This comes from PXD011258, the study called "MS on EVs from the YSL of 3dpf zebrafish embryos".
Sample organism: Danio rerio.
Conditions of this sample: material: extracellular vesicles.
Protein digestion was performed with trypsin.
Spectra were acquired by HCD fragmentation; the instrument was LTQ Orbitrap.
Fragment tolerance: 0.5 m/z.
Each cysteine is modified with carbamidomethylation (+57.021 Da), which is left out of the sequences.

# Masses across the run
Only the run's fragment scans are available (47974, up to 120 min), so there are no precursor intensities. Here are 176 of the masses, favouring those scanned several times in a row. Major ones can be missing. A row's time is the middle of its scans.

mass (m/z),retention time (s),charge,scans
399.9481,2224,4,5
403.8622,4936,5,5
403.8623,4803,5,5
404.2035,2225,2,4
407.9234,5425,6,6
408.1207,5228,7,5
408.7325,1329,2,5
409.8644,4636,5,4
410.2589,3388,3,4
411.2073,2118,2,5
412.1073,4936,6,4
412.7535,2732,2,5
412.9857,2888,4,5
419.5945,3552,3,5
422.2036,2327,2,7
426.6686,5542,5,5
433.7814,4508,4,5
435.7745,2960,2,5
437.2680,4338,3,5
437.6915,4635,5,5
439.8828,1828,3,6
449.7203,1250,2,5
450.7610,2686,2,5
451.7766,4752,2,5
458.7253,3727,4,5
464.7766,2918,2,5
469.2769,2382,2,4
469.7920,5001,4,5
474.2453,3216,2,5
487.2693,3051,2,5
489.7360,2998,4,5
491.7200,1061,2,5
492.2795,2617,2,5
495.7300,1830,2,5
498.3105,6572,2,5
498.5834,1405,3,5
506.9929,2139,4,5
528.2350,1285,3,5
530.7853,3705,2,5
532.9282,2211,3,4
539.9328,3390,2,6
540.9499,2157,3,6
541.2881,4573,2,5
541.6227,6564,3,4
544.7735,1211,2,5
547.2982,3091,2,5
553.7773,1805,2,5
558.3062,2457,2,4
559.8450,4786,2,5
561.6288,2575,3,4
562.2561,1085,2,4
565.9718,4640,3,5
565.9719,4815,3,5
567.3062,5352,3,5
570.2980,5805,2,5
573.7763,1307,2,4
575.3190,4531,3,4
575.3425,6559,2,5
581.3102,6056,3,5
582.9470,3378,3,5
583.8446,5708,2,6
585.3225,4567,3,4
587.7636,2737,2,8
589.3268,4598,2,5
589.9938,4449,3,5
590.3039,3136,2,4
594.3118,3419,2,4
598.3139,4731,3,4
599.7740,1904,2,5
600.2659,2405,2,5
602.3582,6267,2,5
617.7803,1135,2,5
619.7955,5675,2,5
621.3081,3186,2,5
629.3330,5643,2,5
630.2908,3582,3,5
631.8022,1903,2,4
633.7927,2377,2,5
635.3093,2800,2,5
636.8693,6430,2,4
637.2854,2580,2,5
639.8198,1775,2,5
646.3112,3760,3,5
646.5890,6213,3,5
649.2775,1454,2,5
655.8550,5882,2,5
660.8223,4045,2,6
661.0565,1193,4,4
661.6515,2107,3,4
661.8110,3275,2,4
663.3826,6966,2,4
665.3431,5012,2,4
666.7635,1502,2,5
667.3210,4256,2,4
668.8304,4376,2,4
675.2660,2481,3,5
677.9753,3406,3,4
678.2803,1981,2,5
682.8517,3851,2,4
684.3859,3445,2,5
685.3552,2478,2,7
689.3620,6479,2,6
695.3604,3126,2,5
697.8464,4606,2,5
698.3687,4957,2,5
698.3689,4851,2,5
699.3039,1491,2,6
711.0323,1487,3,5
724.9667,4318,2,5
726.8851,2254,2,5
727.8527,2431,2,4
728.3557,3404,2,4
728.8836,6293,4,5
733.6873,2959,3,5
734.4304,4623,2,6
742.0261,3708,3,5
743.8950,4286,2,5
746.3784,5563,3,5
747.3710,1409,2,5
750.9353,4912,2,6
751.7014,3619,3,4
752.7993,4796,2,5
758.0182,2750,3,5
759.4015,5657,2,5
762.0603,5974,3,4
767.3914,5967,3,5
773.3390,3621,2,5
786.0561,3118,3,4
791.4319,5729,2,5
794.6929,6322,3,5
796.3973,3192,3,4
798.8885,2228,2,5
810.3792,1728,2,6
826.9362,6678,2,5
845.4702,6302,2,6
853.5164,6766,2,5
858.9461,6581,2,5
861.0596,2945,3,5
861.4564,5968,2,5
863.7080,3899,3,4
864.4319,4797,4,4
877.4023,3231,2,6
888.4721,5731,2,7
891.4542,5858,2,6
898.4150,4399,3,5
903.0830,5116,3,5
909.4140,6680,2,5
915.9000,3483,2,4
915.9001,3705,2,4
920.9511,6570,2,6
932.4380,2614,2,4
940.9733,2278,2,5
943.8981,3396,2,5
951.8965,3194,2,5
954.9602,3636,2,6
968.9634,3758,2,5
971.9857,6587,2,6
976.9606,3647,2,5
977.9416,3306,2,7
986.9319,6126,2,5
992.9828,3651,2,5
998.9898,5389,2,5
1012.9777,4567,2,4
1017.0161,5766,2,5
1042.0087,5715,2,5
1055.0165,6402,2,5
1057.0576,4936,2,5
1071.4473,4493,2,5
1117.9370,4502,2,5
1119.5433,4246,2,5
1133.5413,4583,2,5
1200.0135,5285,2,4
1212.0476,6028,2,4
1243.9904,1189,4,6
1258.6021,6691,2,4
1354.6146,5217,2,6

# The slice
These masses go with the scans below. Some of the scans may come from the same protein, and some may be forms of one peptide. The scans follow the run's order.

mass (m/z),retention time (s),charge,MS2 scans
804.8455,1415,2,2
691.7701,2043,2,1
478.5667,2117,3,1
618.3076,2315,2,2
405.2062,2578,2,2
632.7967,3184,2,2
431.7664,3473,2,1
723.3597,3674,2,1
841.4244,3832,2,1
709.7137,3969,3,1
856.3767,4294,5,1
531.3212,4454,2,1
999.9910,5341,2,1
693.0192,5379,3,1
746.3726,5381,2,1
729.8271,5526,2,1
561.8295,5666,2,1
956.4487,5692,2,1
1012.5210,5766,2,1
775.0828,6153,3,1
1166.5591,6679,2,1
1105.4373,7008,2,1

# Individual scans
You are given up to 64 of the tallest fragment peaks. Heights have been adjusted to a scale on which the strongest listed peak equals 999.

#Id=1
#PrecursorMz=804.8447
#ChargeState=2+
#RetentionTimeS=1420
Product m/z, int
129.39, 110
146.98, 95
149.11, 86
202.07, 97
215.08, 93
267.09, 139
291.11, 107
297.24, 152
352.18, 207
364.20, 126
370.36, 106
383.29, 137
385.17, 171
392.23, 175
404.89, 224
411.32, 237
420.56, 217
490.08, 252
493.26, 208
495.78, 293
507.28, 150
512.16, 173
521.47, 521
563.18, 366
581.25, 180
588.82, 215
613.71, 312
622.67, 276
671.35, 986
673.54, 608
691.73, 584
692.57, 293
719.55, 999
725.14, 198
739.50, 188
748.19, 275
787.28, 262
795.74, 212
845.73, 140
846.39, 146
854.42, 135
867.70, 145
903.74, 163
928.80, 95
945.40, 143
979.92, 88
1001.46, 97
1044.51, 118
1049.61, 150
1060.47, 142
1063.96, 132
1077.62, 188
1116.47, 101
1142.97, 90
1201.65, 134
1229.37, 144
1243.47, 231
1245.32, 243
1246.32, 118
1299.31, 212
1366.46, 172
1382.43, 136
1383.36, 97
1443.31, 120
Peptide: IIHEDGYSEEECK
Assignment confidence: 0.85
Close rivals: something else 0.15
Protein: a variant or close relative of Guanine nucleotide-binding protein G(o) subunit alpha (gnao1a, F8W442)
Fragment annotation: 146.98: y1; 364.20: b3; 493.26: b4; 691.73: y11^2; 795.74: precursor-18^2; 1001.46: y8; 1044.51: b9; 1116.47: y9; 1245.32: y10; 1246.32: y10 isotope; 1382.43: y11; 1383.36: y11 isotope

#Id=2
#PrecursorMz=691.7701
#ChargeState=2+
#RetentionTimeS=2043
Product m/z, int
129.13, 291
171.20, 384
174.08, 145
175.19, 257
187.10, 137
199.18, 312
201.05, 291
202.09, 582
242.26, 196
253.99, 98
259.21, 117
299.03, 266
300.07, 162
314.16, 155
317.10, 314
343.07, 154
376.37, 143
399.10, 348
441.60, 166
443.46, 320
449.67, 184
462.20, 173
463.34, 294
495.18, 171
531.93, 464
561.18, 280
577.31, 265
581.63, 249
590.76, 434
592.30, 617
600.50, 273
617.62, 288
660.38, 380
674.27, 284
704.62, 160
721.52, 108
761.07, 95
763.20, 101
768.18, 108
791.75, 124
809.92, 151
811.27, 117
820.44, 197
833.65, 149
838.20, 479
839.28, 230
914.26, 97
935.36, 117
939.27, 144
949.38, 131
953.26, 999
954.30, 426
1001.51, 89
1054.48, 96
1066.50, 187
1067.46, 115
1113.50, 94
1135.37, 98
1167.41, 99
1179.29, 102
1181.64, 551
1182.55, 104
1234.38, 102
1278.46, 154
Peptide: NSDLDDMEQCR
Assignment confidence: 0.99
Protein: Transferrin receptor protein 1 (tfr1a, Q5MPX4)
Fragment annotation: 174.08: a2; 175.19: y1; 202.09: b2; 299.03: b3-18; 317.10: b3; 463.34: y3; 592.30: y4; 660.38: b6; 820.44: y6-18; 838.20: y6; 839.28: y6 isotope; 935.36: y7-18; 953.26: y7; 954.30: y7 isotope; 1066.50: y8; 1067.46: y8 isotope; 1181.64: y9; 1182.55: y9 isotope

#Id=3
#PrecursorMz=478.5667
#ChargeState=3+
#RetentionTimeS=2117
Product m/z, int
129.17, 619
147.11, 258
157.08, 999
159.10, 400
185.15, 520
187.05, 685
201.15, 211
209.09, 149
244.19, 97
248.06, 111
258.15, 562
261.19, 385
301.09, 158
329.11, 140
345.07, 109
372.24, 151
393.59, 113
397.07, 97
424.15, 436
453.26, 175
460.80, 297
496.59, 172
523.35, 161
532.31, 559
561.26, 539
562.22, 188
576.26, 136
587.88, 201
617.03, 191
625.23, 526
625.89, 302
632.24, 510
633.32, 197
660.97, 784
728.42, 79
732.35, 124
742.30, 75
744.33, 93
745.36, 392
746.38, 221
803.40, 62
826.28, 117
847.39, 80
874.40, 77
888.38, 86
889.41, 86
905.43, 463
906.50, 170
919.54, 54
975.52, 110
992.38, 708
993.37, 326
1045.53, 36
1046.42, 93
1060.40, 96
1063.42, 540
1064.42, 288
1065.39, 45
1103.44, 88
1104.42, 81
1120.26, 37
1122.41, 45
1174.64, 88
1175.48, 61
Peptide: IAGEASCLAHYNK
Assignment confidence: 0.99
Protein: a variant or close relative of Histone cluster 1 H2A family member 4 (hist1h2a4, A0AC58IZF0)
Fragment annotation: 129.17: y1-18; 147.11: y1; 157.08: a2; 185.15: b2; 244.19: y2-17; 261.19: y2; 345.07: b7^2; 424.15: y3; 453.26: y7^2; 496.59: y8^2 or b10-18^2; 523.35: y9-18^2; 532.31: y9^2; 561.26: y4; 562.22: y4 isotope; 625.23: y11^2; 632.24: y5; 633.32: y5 isotope; 660.97: y12^2; 728.42: y6-17; 745.36: y6; 746.38: y6 isotope; 888.38: y7-17; 905.43: y7; 906.50: y7 isotope; 992.38: y8; 993.37: y8 isotope; 1045.53: y9-18; 1046.42: y9-17; 1063.42: y9; 1064.42: y9 isotope

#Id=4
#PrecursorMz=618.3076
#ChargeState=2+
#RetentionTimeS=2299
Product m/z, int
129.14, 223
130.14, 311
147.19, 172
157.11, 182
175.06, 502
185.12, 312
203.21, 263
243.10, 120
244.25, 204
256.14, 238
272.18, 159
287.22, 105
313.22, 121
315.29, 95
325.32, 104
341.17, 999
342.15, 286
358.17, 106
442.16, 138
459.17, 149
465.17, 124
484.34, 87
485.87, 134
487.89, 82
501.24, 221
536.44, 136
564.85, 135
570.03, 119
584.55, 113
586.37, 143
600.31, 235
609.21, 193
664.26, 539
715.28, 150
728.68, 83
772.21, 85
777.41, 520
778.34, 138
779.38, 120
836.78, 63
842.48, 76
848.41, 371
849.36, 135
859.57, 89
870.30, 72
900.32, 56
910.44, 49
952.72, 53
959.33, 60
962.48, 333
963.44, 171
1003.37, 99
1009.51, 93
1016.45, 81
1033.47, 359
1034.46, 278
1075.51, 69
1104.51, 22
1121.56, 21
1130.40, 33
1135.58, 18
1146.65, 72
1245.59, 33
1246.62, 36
Peptide: TTANAIYCPPK
Assignment confidence: 0.99
Protein: 26S proteasome non-ATPase regulatory subunit 11B (psmd11b, F1QGH9) (or a close relative)
Fragment annotation: 129.14: y1-18; 147.19: y1; 175.06: a2; 185.12: b2-18; 203.21: b2; 244.25: y2; 256.14: b3-18; 341.17: y3; 442.16: b5-17; 459.17: b5; 501.24: y4; 609.21: precursor-18^2; 664.26: y5; 777.41: y6; 778.34: y6 isotope; 848.41: y7; 849.36: y7 isotope; 962.48: y8; 963.44: y8 isotope; 1016.45: y9-17; 1033.47: y9; 1034.46: y9 isotope

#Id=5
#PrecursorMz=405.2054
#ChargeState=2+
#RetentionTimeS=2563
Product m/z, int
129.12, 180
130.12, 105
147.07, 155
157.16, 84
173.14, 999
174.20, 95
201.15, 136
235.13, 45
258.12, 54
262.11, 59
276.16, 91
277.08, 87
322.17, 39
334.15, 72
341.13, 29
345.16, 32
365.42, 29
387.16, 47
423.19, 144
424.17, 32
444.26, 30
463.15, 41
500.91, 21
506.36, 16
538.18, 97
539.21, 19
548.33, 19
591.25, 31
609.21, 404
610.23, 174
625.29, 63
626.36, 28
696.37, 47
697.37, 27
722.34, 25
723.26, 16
Peptide: SLADFEK
Assignment confidence: 0.98
Protein: 26S proteasome non-ATPase regulatory subunit 11B (psmd11b, F1QGH9) (or a close relative)
Fragment annotation: 129.12: y1-18; 147.07: y1; 173.14: a2; 201.15: b2; 258.12: y2-18; 276.16: y2; 387.16: b4; 423.19: y3; 424.17: y3 isotope; 538.18: y4; 539.21: y4 isotope; 591.25: y5-18; 609.21: y5; 610.23: y5 isotope; 722.34: y6

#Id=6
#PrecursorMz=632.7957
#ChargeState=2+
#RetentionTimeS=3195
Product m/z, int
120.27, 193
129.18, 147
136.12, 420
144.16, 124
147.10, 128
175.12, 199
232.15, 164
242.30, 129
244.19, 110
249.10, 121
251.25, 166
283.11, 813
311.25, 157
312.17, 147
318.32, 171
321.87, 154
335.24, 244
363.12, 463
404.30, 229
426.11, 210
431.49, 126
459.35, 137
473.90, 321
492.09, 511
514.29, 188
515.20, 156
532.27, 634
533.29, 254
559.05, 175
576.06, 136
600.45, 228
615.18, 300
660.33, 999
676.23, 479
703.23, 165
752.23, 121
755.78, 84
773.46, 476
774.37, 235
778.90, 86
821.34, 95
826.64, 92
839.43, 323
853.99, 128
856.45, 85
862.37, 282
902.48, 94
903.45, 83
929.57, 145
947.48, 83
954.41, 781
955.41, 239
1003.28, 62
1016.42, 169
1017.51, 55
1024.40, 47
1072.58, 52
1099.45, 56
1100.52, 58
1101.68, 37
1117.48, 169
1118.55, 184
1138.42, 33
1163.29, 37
Peptide: FYDYGSTLNGK
Assignment confidence: 0.99
Protein: Uncharacterized protein LOC100101650 precursor (a2m3b, F1QIP9)
Fragment annotation: 136.12: imm. Y; 147.10: y1; 283.11: a2; 311.25: b2; 426.11: b3; 514.29: y5-18; 532.27: y5; 533.29: y5 isotope; 676.23: y7; 821.34: y8-18; 839.43: y8; 947.48: b8; 954.41: y9; 955.41: y9 isotope; 1099.45: y10-18; 1117.48: y10; 1118.55: b10

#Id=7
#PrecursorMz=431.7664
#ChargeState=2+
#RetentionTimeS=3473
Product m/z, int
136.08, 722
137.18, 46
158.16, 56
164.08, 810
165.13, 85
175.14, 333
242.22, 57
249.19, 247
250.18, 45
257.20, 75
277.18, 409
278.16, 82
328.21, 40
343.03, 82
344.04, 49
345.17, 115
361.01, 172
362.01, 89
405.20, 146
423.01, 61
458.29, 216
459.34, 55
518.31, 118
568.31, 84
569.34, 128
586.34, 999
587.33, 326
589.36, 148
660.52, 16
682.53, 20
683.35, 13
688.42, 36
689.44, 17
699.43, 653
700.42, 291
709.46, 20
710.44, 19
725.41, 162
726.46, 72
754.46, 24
Peptide: [Delta:H(2)C(2)]-HLQLAVR
Assignment confidence: 0.85
Close rivals: something else 0.15
Protein: Histone cluster 1 H2A family member 4 (hist1h2a4, A0AC58IZF0)
Fragment annotation: 136.08: a1; 158.16: y1-17; 164.08: b1; 175.14: y1; 249.19: a2; 257.20: y2-17; 277.18: b2; 328.21: y3-17; 345.17: y3; 405.20: b3; 458.29: y4; 459.34: y4 isotope; 518.31: b4; 568.31: y5-18; 569.34: y5-17; 586.34: y5; 587.33: y5 isotope; 589.36: b5; 682.53: y6-17; 688.42: b6; 689.44: b6 isotope; 699.43: y6; 700.42: y6 isotope

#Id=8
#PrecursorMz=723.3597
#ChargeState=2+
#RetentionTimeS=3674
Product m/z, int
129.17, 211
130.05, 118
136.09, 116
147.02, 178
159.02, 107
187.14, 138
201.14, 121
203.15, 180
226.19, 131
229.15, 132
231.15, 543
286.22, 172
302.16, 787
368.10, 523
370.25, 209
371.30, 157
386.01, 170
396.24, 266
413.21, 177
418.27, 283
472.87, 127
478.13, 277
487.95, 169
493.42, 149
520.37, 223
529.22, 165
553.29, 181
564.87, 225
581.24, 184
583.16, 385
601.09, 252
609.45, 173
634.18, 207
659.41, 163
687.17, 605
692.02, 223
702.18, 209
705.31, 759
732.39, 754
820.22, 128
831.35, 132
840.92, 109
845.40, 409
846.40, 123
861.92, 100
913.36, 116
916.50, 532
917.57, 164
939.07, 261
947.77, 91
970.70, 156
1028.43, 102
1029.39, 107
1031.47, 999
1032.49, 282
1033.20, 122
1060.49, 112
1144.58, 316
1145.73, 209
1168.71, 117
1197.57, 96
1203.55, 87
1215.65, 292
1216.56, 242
Peptide: TEAIDALGDGDLQK
Assignment confidence: 0.98
Protein: Hsc70-interacting protein (st13, Q6NX98)
Fragment annotation: 129.17: y1-18; 147.02: y1; 203.15: a2; 231.15: b2; 302.16: b3; 370.25: y3-18; 732.39: y7; 845.40: y8; 846.40: y8 isotope; 916.50: y9; 917.57: y9 isotope; 1031.47: y10; 1032.49: y10 isotope; 1144.58: y11; 1145.73: y11 isotope; 1215.65: y12; 1216.56: y12 isotope

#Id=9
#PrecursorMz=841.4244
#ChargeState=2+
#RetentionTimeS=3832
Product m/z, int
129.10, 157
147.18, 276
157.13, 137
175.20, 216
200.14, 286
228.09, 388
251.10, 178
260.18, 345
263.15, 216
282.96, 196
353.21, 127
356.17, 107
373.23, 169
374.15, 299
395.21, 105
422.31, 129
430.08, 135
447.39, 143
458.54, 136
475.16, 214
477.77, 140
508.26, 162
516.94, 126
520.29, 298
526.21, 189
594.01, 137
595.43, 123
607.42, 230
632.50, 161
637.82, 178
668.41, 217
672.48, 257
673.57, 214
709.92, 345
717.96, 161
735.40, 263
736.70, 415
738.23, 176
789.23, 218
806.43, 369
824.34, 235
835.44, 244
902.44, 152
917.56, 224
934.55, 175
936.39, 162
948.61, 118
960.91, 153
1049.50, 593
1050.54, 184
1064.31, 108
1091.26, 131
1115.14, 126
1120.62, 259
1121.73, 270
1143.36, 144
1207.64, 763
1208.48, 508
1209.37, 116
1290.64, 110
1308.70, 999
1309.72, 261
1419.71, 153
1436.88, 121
Peptide: SSAQTSADQAQSFILK
Assignment confidence: 0.99
Protein: Cytoskeleton-associated protein 4 (ckap4, Q6NW47)
Fragment annotation: 129.10: y1-18; 147.18: y1; 157.13: b2-18; 175.20: b2; 228.09: b3-18; 260.18: y2; 356.17: b4-18; 373.23: y3; 374.15: b4; 475.16: b5; 520.29: y4; 607.42: y5; 709.92: y13-18^2; 735.40: y6; 806.43: y7; 934.55: y8; 1049.50: y9; 1050.54: y9 isotope; 1120.62: y10; 1207.64: y11; 1208.48: y11 isotope; 1290.64: y12-18; 1308.70: y12; 1309.72: y12 isotope; 1419.71: y13-17; 1436.88: y13

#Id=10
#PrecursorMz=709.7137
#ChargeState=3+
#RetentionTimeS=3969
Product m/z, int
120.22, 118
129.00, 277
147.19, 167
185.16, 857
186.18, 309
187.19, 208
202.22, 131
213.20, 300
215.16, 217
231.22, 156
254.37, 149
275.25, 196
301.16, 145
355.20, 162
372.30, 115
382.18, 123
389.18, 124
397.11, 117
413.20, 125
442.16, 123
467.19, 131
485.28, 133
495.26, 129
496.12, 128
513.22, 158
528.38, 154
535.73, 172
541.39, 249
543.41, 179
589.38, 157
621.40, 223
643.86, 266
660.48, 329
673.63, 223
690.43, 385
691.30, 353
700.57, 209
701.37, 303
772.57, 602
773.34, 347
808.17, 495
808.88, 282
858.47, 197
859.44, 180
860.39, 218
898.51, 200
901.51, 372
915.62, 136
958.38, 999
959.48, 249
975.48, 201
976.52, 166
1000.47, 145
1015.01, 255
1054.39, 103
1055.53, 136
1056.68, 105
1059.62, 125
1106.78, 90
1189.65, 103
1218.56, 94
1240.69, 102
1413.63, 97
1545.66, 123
Peptide: VINSVAPEKDVDGLTSINAGK
Assignment confidence: 0.99
Protein: C-1-tetrahydrofolate synthase, cytoplasmic (mthfd1b, Q7ZVV5)
Fragment annotation: 147.19: y1; 185.16: a2; 213.20: b2; 275.25: y3; 389.18: y4; 397.11: b4-17; 485.28: y5-17 or a5; 495.26: b5-18; 513.22: b5; 589.38: y6; 690.43: y7; 772.57: y15^2; 808.17: y16^2; 860.39: y9; 958.38: y19^2; 975.48: y10; 1015.01: y20^2; 1189.65: y12

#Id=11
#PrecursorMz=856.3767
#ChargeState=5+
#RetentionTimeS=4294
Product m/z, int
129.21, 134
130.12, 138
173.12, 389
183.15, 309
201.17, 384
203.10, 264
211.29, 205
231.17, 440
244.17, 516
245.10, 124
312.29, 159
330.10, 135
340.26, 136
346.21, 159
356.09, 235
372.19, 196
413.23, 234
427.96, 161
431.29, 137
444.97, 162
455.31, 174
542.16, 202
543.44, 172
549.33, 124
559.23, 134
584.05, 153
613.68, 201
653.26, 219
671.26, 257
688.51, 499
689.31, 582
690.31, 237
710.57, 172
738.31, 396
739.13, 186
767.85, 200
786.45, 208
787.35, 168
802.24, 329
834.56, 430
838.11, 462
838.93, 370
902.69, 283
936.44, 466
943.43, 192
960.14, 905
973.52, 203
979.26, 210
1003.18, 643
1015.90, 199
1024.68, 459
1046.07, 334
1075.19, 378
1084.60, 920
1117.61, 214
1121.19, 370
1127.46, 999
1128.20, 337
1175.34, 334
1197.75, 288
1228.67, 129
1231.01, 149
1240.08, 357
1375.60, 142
Peptide: TETVEEPIEDEAEAEKEEATEDEAEVEEEEEDKDKPK
Assignment confidence: 0.98
Protein: Endoplasmin (hsp90b1, Q7T3L3)
Fragment annotation: 129.21: y1-18; 130.12: y1-17; 203.10: a2; 231.17: b2; 244.17: y2; 372.19: y3; 413.23: b4-18; 431.29: b4; 542.16: b5-18; 671.26: b6-18; 688.51: y11^2; 689.31: b6; 690.31: b6 isotope; 786.45: b7; 838.11: y14^2; 902.69: y15^2; 936.44: y24^3; 960.14: y16^2; 979.26: y25^3; 1003.18: y26^3; 1024.68: y17^2; 1046.07: y27^3; 1075.19: y18^2; 1117.61: y9; 1127.46: y29^3; 1175.34: y20^2; 1228.67: y10-18; 1375.60: y11

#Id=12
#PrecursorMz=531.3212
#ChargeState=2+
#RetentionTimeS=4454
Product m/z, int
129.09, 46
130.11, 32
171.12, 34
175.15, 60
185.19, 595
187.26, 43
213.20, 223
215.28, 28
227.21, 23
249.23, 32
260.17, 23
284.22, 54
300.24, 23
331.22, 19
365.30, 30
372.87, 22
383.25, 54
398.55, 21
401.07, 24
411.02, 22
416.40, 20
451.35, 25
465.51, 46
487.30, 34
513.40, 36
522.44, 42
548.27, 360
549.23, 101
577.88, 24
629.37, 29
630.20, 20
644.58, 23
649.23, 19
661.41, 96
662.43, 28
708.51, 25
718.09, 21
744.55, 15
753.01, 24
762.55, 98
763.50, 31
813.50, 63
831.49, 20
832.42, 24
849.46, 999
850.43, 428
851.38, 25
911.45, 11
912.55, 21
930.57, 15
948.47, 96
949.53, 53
Peptide: IVSTLPYIR
Assignment confidence: 0.99
Protein: DNA-directed RNA polymerase subunit beta (polr2b, A0A8M1N6S0)
Fragment annotation: 175.15: y1; 185.19: a2; 213.20: b2; 300.24: b3; 383.25: b4-18; 451.35: y3; 522.44: precursor-18^2; 548.27: y4; 549.23: y4 isotope; 661.41: y5; 662.43: y5 isotope; 762.55: y6; 763.50: y6 isotope; 831.49: y7-18; 832.42: y7-17; 849.46: y7; 850.43: y7 isotope; 930.57: y8-18; 948.47: y8; 949.53: y8 isotope

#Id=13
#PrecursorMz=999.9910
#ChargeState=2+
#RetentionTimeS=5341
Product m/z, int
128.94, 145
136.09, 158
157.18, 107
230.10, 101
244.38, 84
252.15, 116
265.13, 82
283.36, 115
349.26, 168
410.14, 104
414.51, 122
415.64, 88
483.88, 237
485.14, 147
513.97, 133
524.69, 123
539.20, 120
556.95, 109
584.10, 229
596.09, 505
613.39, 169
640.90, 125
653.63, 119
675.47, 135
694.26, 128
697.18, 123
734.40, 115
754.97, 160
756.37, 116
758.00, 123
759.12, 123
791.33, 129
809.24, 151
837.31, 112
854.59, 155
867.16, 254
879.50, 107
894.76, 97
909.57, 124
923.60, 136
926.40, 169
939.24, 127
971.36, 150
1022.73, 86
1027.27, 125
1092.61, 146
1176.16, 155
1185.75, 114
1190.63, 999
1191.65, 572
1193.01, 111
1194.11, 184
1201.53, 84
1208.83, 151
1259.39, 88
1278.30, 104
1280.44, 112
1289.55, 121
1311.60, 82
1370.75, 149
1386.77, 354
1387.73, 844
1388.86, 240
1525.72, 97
Peptide: YTYGQPVPGQVFVEVCR
Assignment confidence: 0.90
Protein: Pregnancy zone protein isoform X5 (a2m3a, A0A8M6YXV1)
Fragment annotation: 157.18: y1-18; 265.13: b2; 410.14: b3-18; 485.14: b4; 596.09: y10^2; 613.39: b5; 758.00: y13^2; 791.33: b7-18 or y6-18; 809.24: y6 or b7; 1190.63: y10; 1191.65: y10 isotope; 1289.55: y11; 1386.77: y12

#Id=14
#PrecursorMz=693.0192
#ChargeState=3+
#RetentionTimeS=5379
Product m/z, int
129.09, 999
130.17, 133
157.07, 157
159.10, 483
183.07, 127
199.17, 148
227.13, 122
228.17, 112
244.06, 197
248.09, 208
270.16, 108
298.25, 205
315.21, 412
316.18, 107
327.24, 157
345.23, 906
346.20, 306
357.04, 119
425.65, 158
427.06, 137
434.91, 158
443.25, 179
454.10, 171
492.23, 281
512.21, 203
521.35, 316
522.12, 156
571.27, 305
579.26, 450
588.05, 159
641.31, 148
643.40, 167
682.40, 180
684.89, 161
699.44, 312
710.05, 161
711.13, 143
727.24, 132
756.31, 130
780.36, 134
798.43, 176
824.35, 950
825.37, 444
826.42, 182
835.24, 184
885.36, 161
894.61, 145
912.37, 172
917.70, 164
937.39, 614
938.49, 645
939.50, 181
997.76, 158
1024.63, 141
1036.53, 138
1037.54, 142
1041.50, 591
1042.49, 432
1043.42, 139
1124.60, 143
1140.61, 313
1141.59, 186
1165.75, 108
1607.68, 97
Peptide: GVWKPETNEVLNMSFPTK
Assignment confidence: 0.99
Protein: Trimeric intracellular cation channel type A (tmem38a, Q6P2T0)
Fragment annotation: 129.09: a2 or y1-18; 157.07: b2; 159.10: imm. W; 248.09: y2; 315.21: a3; 327.24: y3-18; 345.23: y3; 443.25: a4; 492.23: y4; 512.21: b9-18^2; 521.35: b9^2; 571.27: b10^2; 579.26: y5; 641.31: y16^3; 780.36: b7-18; 798.43: b7; 824.35: y7; 825.37: y7 isotope; 912.37: b8; 937.39: y8; 1036.53: y9; 1041.50: b9; 1042.49: b9 isotope; 1140.61: b10; 1141.59: b10 isotope

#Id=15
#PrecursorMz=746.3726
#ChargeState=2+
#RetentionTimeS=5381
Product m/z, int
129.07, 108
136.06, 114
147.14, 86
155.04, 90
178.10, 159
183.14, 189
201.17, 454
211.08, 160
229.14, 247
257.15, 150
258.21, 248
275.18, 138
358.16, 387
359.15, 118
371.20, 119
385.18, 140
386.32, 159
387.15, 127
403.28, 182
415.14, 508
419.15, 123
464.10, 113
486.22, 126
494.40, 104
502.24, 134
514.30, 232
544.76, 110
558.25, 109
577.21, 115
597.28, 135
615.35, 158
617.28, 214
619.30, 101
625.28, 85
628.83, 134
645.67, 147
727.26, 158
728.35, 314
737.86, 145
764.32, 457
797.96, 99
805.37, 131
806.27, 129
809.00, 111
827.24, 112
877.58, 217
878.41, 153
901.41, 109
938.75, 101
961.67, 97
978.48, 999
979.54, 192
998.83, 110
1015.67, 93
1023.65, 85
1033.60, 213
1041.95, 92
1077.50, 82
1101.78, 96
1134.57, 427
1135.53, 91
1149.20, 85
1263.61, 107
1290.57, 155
Peptide: [Acetyl]-DAEGVTLFDVQQK
Assignment confidence: 0.90
Protein: Coatomer subunit alpha (copa, Q6DRK5)
Fragment annotation: 129.07: y1-18; 147.14: y1; 201.17: a2; 211.08: b2-18; 229.14: b2; 257.15: y2-18; 258.21: y2-17; 275.18: y2; 358.16: b3; 359.15: b3 isotope; 385.18: y3-18; 386.32: y3-17; 403.28: y3; 415.14: b4; 486.22: a5; 502.24: y4; 514.30: b5; 597.28: b6-18; 615.35: b6; 617.28: y5; 728.35: b7; 764.32: y6; 877.58: y7; 878.41: y7 isotope; 978.48: y8; 979.54: y8 isotope; 1077.50: y9; 1134.57: y10; 1135.53: y10 isotope; 1263.61: y11

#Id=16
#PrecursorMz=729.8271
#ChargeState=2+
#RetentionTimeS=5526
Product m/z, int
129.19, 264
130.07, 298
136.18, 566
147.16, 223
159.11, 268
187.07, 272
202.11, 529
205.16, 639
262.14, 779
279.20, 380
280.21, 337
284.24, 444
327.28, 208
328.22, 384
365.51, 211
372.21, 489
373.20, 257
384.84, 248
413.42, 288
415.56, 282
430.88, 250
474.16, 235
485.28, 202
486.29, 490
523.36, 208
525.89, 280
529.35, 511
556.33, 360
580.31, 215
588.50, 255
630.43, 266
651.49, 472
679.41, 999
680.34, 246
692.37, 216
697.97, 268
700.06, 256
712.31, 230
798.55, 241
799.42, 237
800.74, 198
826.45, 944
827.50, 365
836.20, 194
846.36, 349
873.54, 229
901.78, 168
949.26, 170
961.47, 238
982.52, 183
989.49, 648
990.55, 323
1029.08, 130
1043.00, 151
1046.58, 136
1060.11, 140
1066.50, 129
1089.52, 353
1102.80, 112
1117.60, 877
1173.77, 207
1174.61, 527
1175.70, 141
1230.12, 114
Peptide: not identified

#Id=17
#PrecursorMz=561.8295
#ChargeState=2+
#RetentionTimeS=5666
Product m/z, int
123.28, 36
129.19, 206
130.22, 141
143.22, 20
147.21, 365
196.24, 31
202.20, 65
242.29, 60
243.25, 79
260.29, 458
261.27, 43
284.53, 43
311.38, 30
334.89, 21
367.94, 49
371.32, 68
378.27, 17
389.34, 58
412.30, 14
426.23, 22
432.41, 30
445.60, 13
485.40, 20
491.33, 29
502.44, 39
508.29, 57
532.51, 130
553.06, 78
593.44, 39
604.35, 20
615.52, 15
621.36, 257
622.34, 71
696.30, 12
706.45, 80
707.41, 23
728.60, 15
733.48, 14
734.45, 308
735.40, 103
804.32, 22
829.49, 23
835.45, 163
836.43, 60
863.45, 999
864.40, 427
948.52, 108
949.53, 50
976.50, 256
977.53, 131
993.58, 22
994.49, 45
Peptide: EHGLALELLK
Assignment confidence: 0.35
Close rivals: EHGLALLELK 0.05; something else 0.60
Protein: non-specific serine/threonine protein kinase (atm, F1QJB6), if the peptide is right
Fragment annotation (best match): 129.19: y1-18; 147.21: y1; 242.29: y2-18; 243.25: y2-17; 260.29: y2; 485.40: y4-17; 502.44: y4; 508.29: b5; 553.06: precursor-18^2; 593.44: a6; 621.36: b6; 622.34: b6 isotope; 835.45: a8; 863.45: b8; 864.40: b8 isotope; 948.52: a9; 976.50: b9; 977.53: b9 isotope; 993.58: y9

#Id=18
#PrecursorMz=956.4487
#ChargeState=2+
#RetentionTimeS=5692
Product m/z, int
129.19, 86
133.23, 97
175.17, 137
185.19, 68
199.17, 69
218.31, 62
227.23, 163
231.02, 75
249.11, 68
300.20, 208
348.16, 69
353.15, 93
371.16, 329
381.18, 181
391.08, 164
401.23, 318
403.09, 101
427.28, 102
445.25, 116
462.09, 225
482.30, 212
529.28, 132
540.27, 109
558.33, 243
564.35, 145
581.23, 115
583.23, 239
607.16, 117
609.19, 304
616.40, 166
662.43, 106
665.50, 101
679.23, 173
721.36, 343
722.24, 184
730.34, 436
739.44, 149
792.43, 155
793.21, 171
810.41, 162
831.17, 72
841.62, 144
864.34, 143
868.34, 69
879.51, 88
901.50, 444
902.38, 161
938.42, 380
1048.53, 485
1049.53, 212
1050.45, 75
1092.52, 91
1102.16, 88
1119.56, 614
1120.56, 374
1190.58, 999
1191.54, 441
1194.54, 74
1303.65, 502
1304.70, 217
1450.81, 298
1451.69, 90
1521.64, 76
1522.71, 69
Peptide: DDCAFLAAFGEVSKPER
Assignment confidence: 0.99
Protein: Endoplasmic reticulum protein 44 (erp44, Q6P3G9)
Fragment annotation: 175.17: y1; 231.02: b2; 391.08: b3; 401.23: y3; 462.09: b4; 529.28: y4; 581.23: a5; 609.19: b5; 616.40: y5; 722.24: b6; 793.21: b7; 841.62: y15^2; 864.34: b8; 901.50: y8; 902.38: y8 isotope; 1048.53: y9; 1049.53: y9 isotope; 1119.56: y10; 1120.56: y10 isotope; 1190.58: y11; 1191.54: y11 isotope; 1303.65: y12; 1304.70: y12 isotope; 1450.81: y13; 1451.69: y13 isotope; 1521.64: y14; 1522.71: y14 isotope

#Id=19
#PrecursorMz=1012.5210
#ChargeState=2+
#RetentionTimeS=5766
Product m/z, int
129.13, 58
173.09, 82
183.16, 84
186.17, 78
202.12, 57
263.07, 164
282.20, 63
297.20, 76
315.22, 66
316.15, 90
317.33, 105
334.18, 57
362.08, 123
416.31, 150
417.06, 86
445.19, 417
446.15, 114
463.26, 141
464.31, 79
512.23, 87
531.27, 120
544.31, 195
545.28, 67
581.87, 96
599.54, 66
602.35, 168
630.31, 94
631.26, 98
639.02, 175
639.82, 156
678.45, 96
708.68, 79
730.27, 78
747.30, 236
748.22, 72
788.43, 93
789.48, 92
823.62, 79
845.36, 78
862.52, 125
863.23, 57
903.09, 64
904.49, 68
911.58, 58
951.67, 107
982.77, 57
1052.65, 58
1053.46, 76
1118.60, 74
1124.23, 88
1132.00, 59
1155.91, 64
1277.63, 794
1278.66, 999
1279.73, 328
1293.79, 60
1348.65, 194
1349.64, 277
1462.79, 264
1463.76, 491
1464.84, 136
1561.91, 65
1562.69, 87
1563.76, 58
Peptide: FDVTVNAPQTYSVADVGLK
Assignment confidence: 0.99
Protein: Uncharacterized protein LOC100101650 precursor (a2m3b, F1QIP9)
Fragment annotation: 129.13: y1-18; 263.07: b2; 317.33: y3; 334.18: a3; 362.08: b3; 416.31: y4; 445.19: b4-18; 446.15: b4-18 isotope; 463.26: b4; 531.27: y5; 544.31: b5-18; 581.87: y11-18^2; 602.35: y6; 630.31: y12-18^2; 730.27: b7-17; 747.30: b7; 748.22: b7 isotope; 788.43: y8; 951.67: y9; 1052.65: y10; 1277.63: y12; 1348.65: y13; 1462.79: y14; 1561.91: y15

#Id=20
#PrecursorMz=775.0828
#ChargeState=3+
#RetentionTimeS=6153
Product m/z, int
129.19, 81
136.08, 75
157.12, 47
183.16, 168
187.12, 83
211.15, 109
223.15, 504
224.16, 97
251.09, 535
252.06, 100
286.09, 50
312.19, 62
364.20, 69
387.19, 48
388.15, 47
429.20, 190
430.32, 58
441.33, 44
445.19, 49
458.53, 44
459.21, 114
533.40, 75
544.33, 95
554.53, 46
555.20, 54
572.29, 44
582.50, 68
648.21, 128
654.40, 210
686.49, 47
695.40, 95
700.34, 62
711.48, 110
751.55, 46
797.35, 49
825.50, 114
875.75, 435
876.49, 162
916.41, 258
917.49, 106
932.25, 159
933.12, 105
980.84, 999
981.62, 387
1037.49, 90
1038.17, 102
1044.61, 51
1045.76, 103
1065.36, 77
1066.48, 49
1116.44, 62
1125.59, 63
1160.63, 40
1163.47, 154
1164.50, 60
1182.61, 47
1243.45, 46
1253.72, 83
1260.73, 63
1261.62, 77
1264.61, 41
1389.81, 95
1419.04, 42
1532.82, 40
Peptide: SYLPLTFIQTDKPLYNPGQK
Assignment confidence: 0.99
Protein: Uncharacterized protein LOC100101650 precursor (a2m3b, F1QIP9)
Fragment annotation: 129.19: y1-18 or y2-18^2; 136.08: imm. Y; 223.15: a2; 251.09: b2; 364.20: b3; 429.20: y4; 430.32: y4 isotope; 459.21: y8^2 or b8-18^2; 648.21: y17-18^3; 654.40: y17^3; 751.55: y13^2; 875.75: y15^2; 916.41: y8; 932.25: y16^2; 980.84: y17^2; 1037.49: y18^2; 1044.61: y9; 1260.73: y11; 1261.62: b11-18; 1389.81: b12-18

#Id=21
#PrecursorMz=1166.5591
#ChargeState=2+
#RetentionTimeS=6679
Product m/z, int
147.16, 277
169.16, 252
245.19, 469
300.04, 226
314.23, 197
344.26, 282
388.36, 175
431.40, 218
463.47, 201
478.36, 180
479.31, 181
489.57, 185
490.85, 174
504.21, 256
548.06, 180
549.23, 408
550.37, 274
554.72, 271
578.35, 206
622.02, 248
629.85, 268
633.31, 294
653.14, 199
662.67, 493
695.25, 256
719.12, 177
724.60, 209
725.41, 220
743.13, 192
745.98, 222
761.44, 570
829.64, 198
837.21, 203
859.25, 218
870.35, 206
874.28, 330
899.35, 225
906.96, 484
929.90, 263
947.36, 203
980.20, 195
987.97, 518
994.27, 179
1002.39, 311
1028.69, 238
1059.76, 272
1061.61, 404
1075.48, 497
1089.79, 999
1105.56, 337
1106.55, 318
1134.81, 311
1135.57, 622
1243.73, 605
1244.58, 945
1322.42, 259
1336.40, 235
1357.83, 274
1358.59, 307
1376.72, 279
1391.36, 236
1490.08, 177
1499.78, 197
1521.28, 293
Peptide: FPVFSM[Oxidation]SYNPAENAVLLCTR
Assignment confidence: 0.99
Protein: Coatomer subunit alpha (copa, Q6DRK5)
Fragment annotation: 245.19: b2; 344.26: b3; 463.47: a4; 549.23: y4; 578.35: b5; 662.67: y5; 725.41: b6; 761.44: y6; 947.36: a8; 1061.61: a9; 1075.48: y9; 1089.79: b9; 1243.73: y11; 1357.83: y12

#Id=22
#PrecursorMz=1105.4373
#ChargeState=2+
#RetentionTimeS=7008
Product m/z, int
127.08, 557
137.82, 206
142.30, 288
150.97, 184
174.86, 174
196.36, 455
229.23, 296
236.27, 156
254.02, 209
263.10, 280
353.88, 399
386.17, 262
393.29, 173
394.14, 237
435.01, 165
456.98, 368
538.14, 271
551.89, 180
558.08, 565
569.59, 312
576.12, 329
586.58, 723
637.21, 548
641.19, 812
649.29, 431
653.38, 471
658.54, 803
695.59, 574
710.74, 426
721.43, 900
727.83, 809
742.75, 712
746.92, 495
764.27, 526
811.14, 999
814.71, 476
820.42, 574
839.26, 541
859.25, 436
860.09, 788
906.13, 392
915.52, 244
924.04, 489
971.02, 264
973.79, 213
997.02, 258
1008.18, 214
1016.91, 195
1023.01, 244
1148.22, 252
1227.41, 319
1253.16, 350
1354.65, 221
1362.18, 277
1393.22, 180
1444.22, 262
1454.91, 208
Peptide: no confident match

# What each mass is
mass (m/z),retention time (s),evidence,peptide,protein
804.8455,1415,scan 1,IIHEDGYSEEECK,a variant or close relative of gnao1a
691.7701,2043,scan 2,NSDLDDMEQCR,tfr1a
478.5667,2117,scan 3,IAGEASCLAHYNK,a variant or close relative of hist1h2a4
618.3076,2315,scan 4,TTANAIYCPPK,psmd11b (or a close relative)
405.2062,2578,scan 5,SLADFEK,psmd11b (or a close relative)
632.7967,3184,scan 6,FYDYGSTLNGK,a2m3b
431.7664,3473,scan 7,[Delta:H(2)C(2)]-HLQLAVR,hist1h2a4
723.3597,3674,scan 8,TEAIDALGDGDLQK,st13
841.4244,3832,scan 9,SSAQTSADQAQSFILK,ckap4
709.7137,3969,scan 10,VINSVAPEKDVDGLTSINAGK,mthfd1b
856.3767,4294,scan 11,TETVEEPIEDEAEAEKEEATEDEAEVEEEEEDKDKPK,hsp90b1
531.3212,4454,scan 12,IVSTLPYIR,polr2b
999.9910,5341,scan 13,YTYGQPVPGQVFVEVCR,a2m3a
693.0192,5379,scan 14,GVWKPETNEVLNMSFPTK,tmem38a
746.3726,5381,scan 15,[Acetyl]-DAEGVTLFDVQQK,copa
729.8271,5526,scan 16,unassigned,-
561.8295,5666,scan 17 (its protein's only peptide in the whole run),EHGLALELLK (only a guess),"atm, if the peptide is right (rests on one peptide)"
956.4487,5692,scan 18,DDCAFLAAFGEVSKPER,erp44
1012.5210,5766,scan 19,FDVTVNAPQTYSVADVGLK,a2m3b
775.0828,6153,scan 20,SYLPLTFIQTDKPLYNPGQK,a2m3b
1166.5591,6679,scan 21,FPVFSM[Oxidation]SYNPAENAVLLCTR,copa
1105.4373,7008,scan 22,unassigned,-

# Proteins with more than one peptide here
- Scans 3 and 7: 2 peptides of Histone cluster 1 H2A family member 4 (hist1h2a4, A0AC58IZF0) or of its close relatives.
- Scans 4 and 5: 2 peptides of 26S proteasome non-ATPase regulatory subunit 11B (psmd11b, F1QGH9). These scans cover residues 195-205 and 298-304 of its 422 residues. Each could also come from a close relative.
- Scans 6, 19 and 20: 3 peptides of Uncharacterized protein LOC100101650 precursor (a2m3b, F1QIP9). These scans cover residues 141-160, 245-263 and 374-384 of its 1455 residues.
- Scans 15 and 21: 2 peptides of Coatomer subunit alpha (copa, Q6DRK5). These scans cover residues 363-382 and 468-480 of its 1224 residues.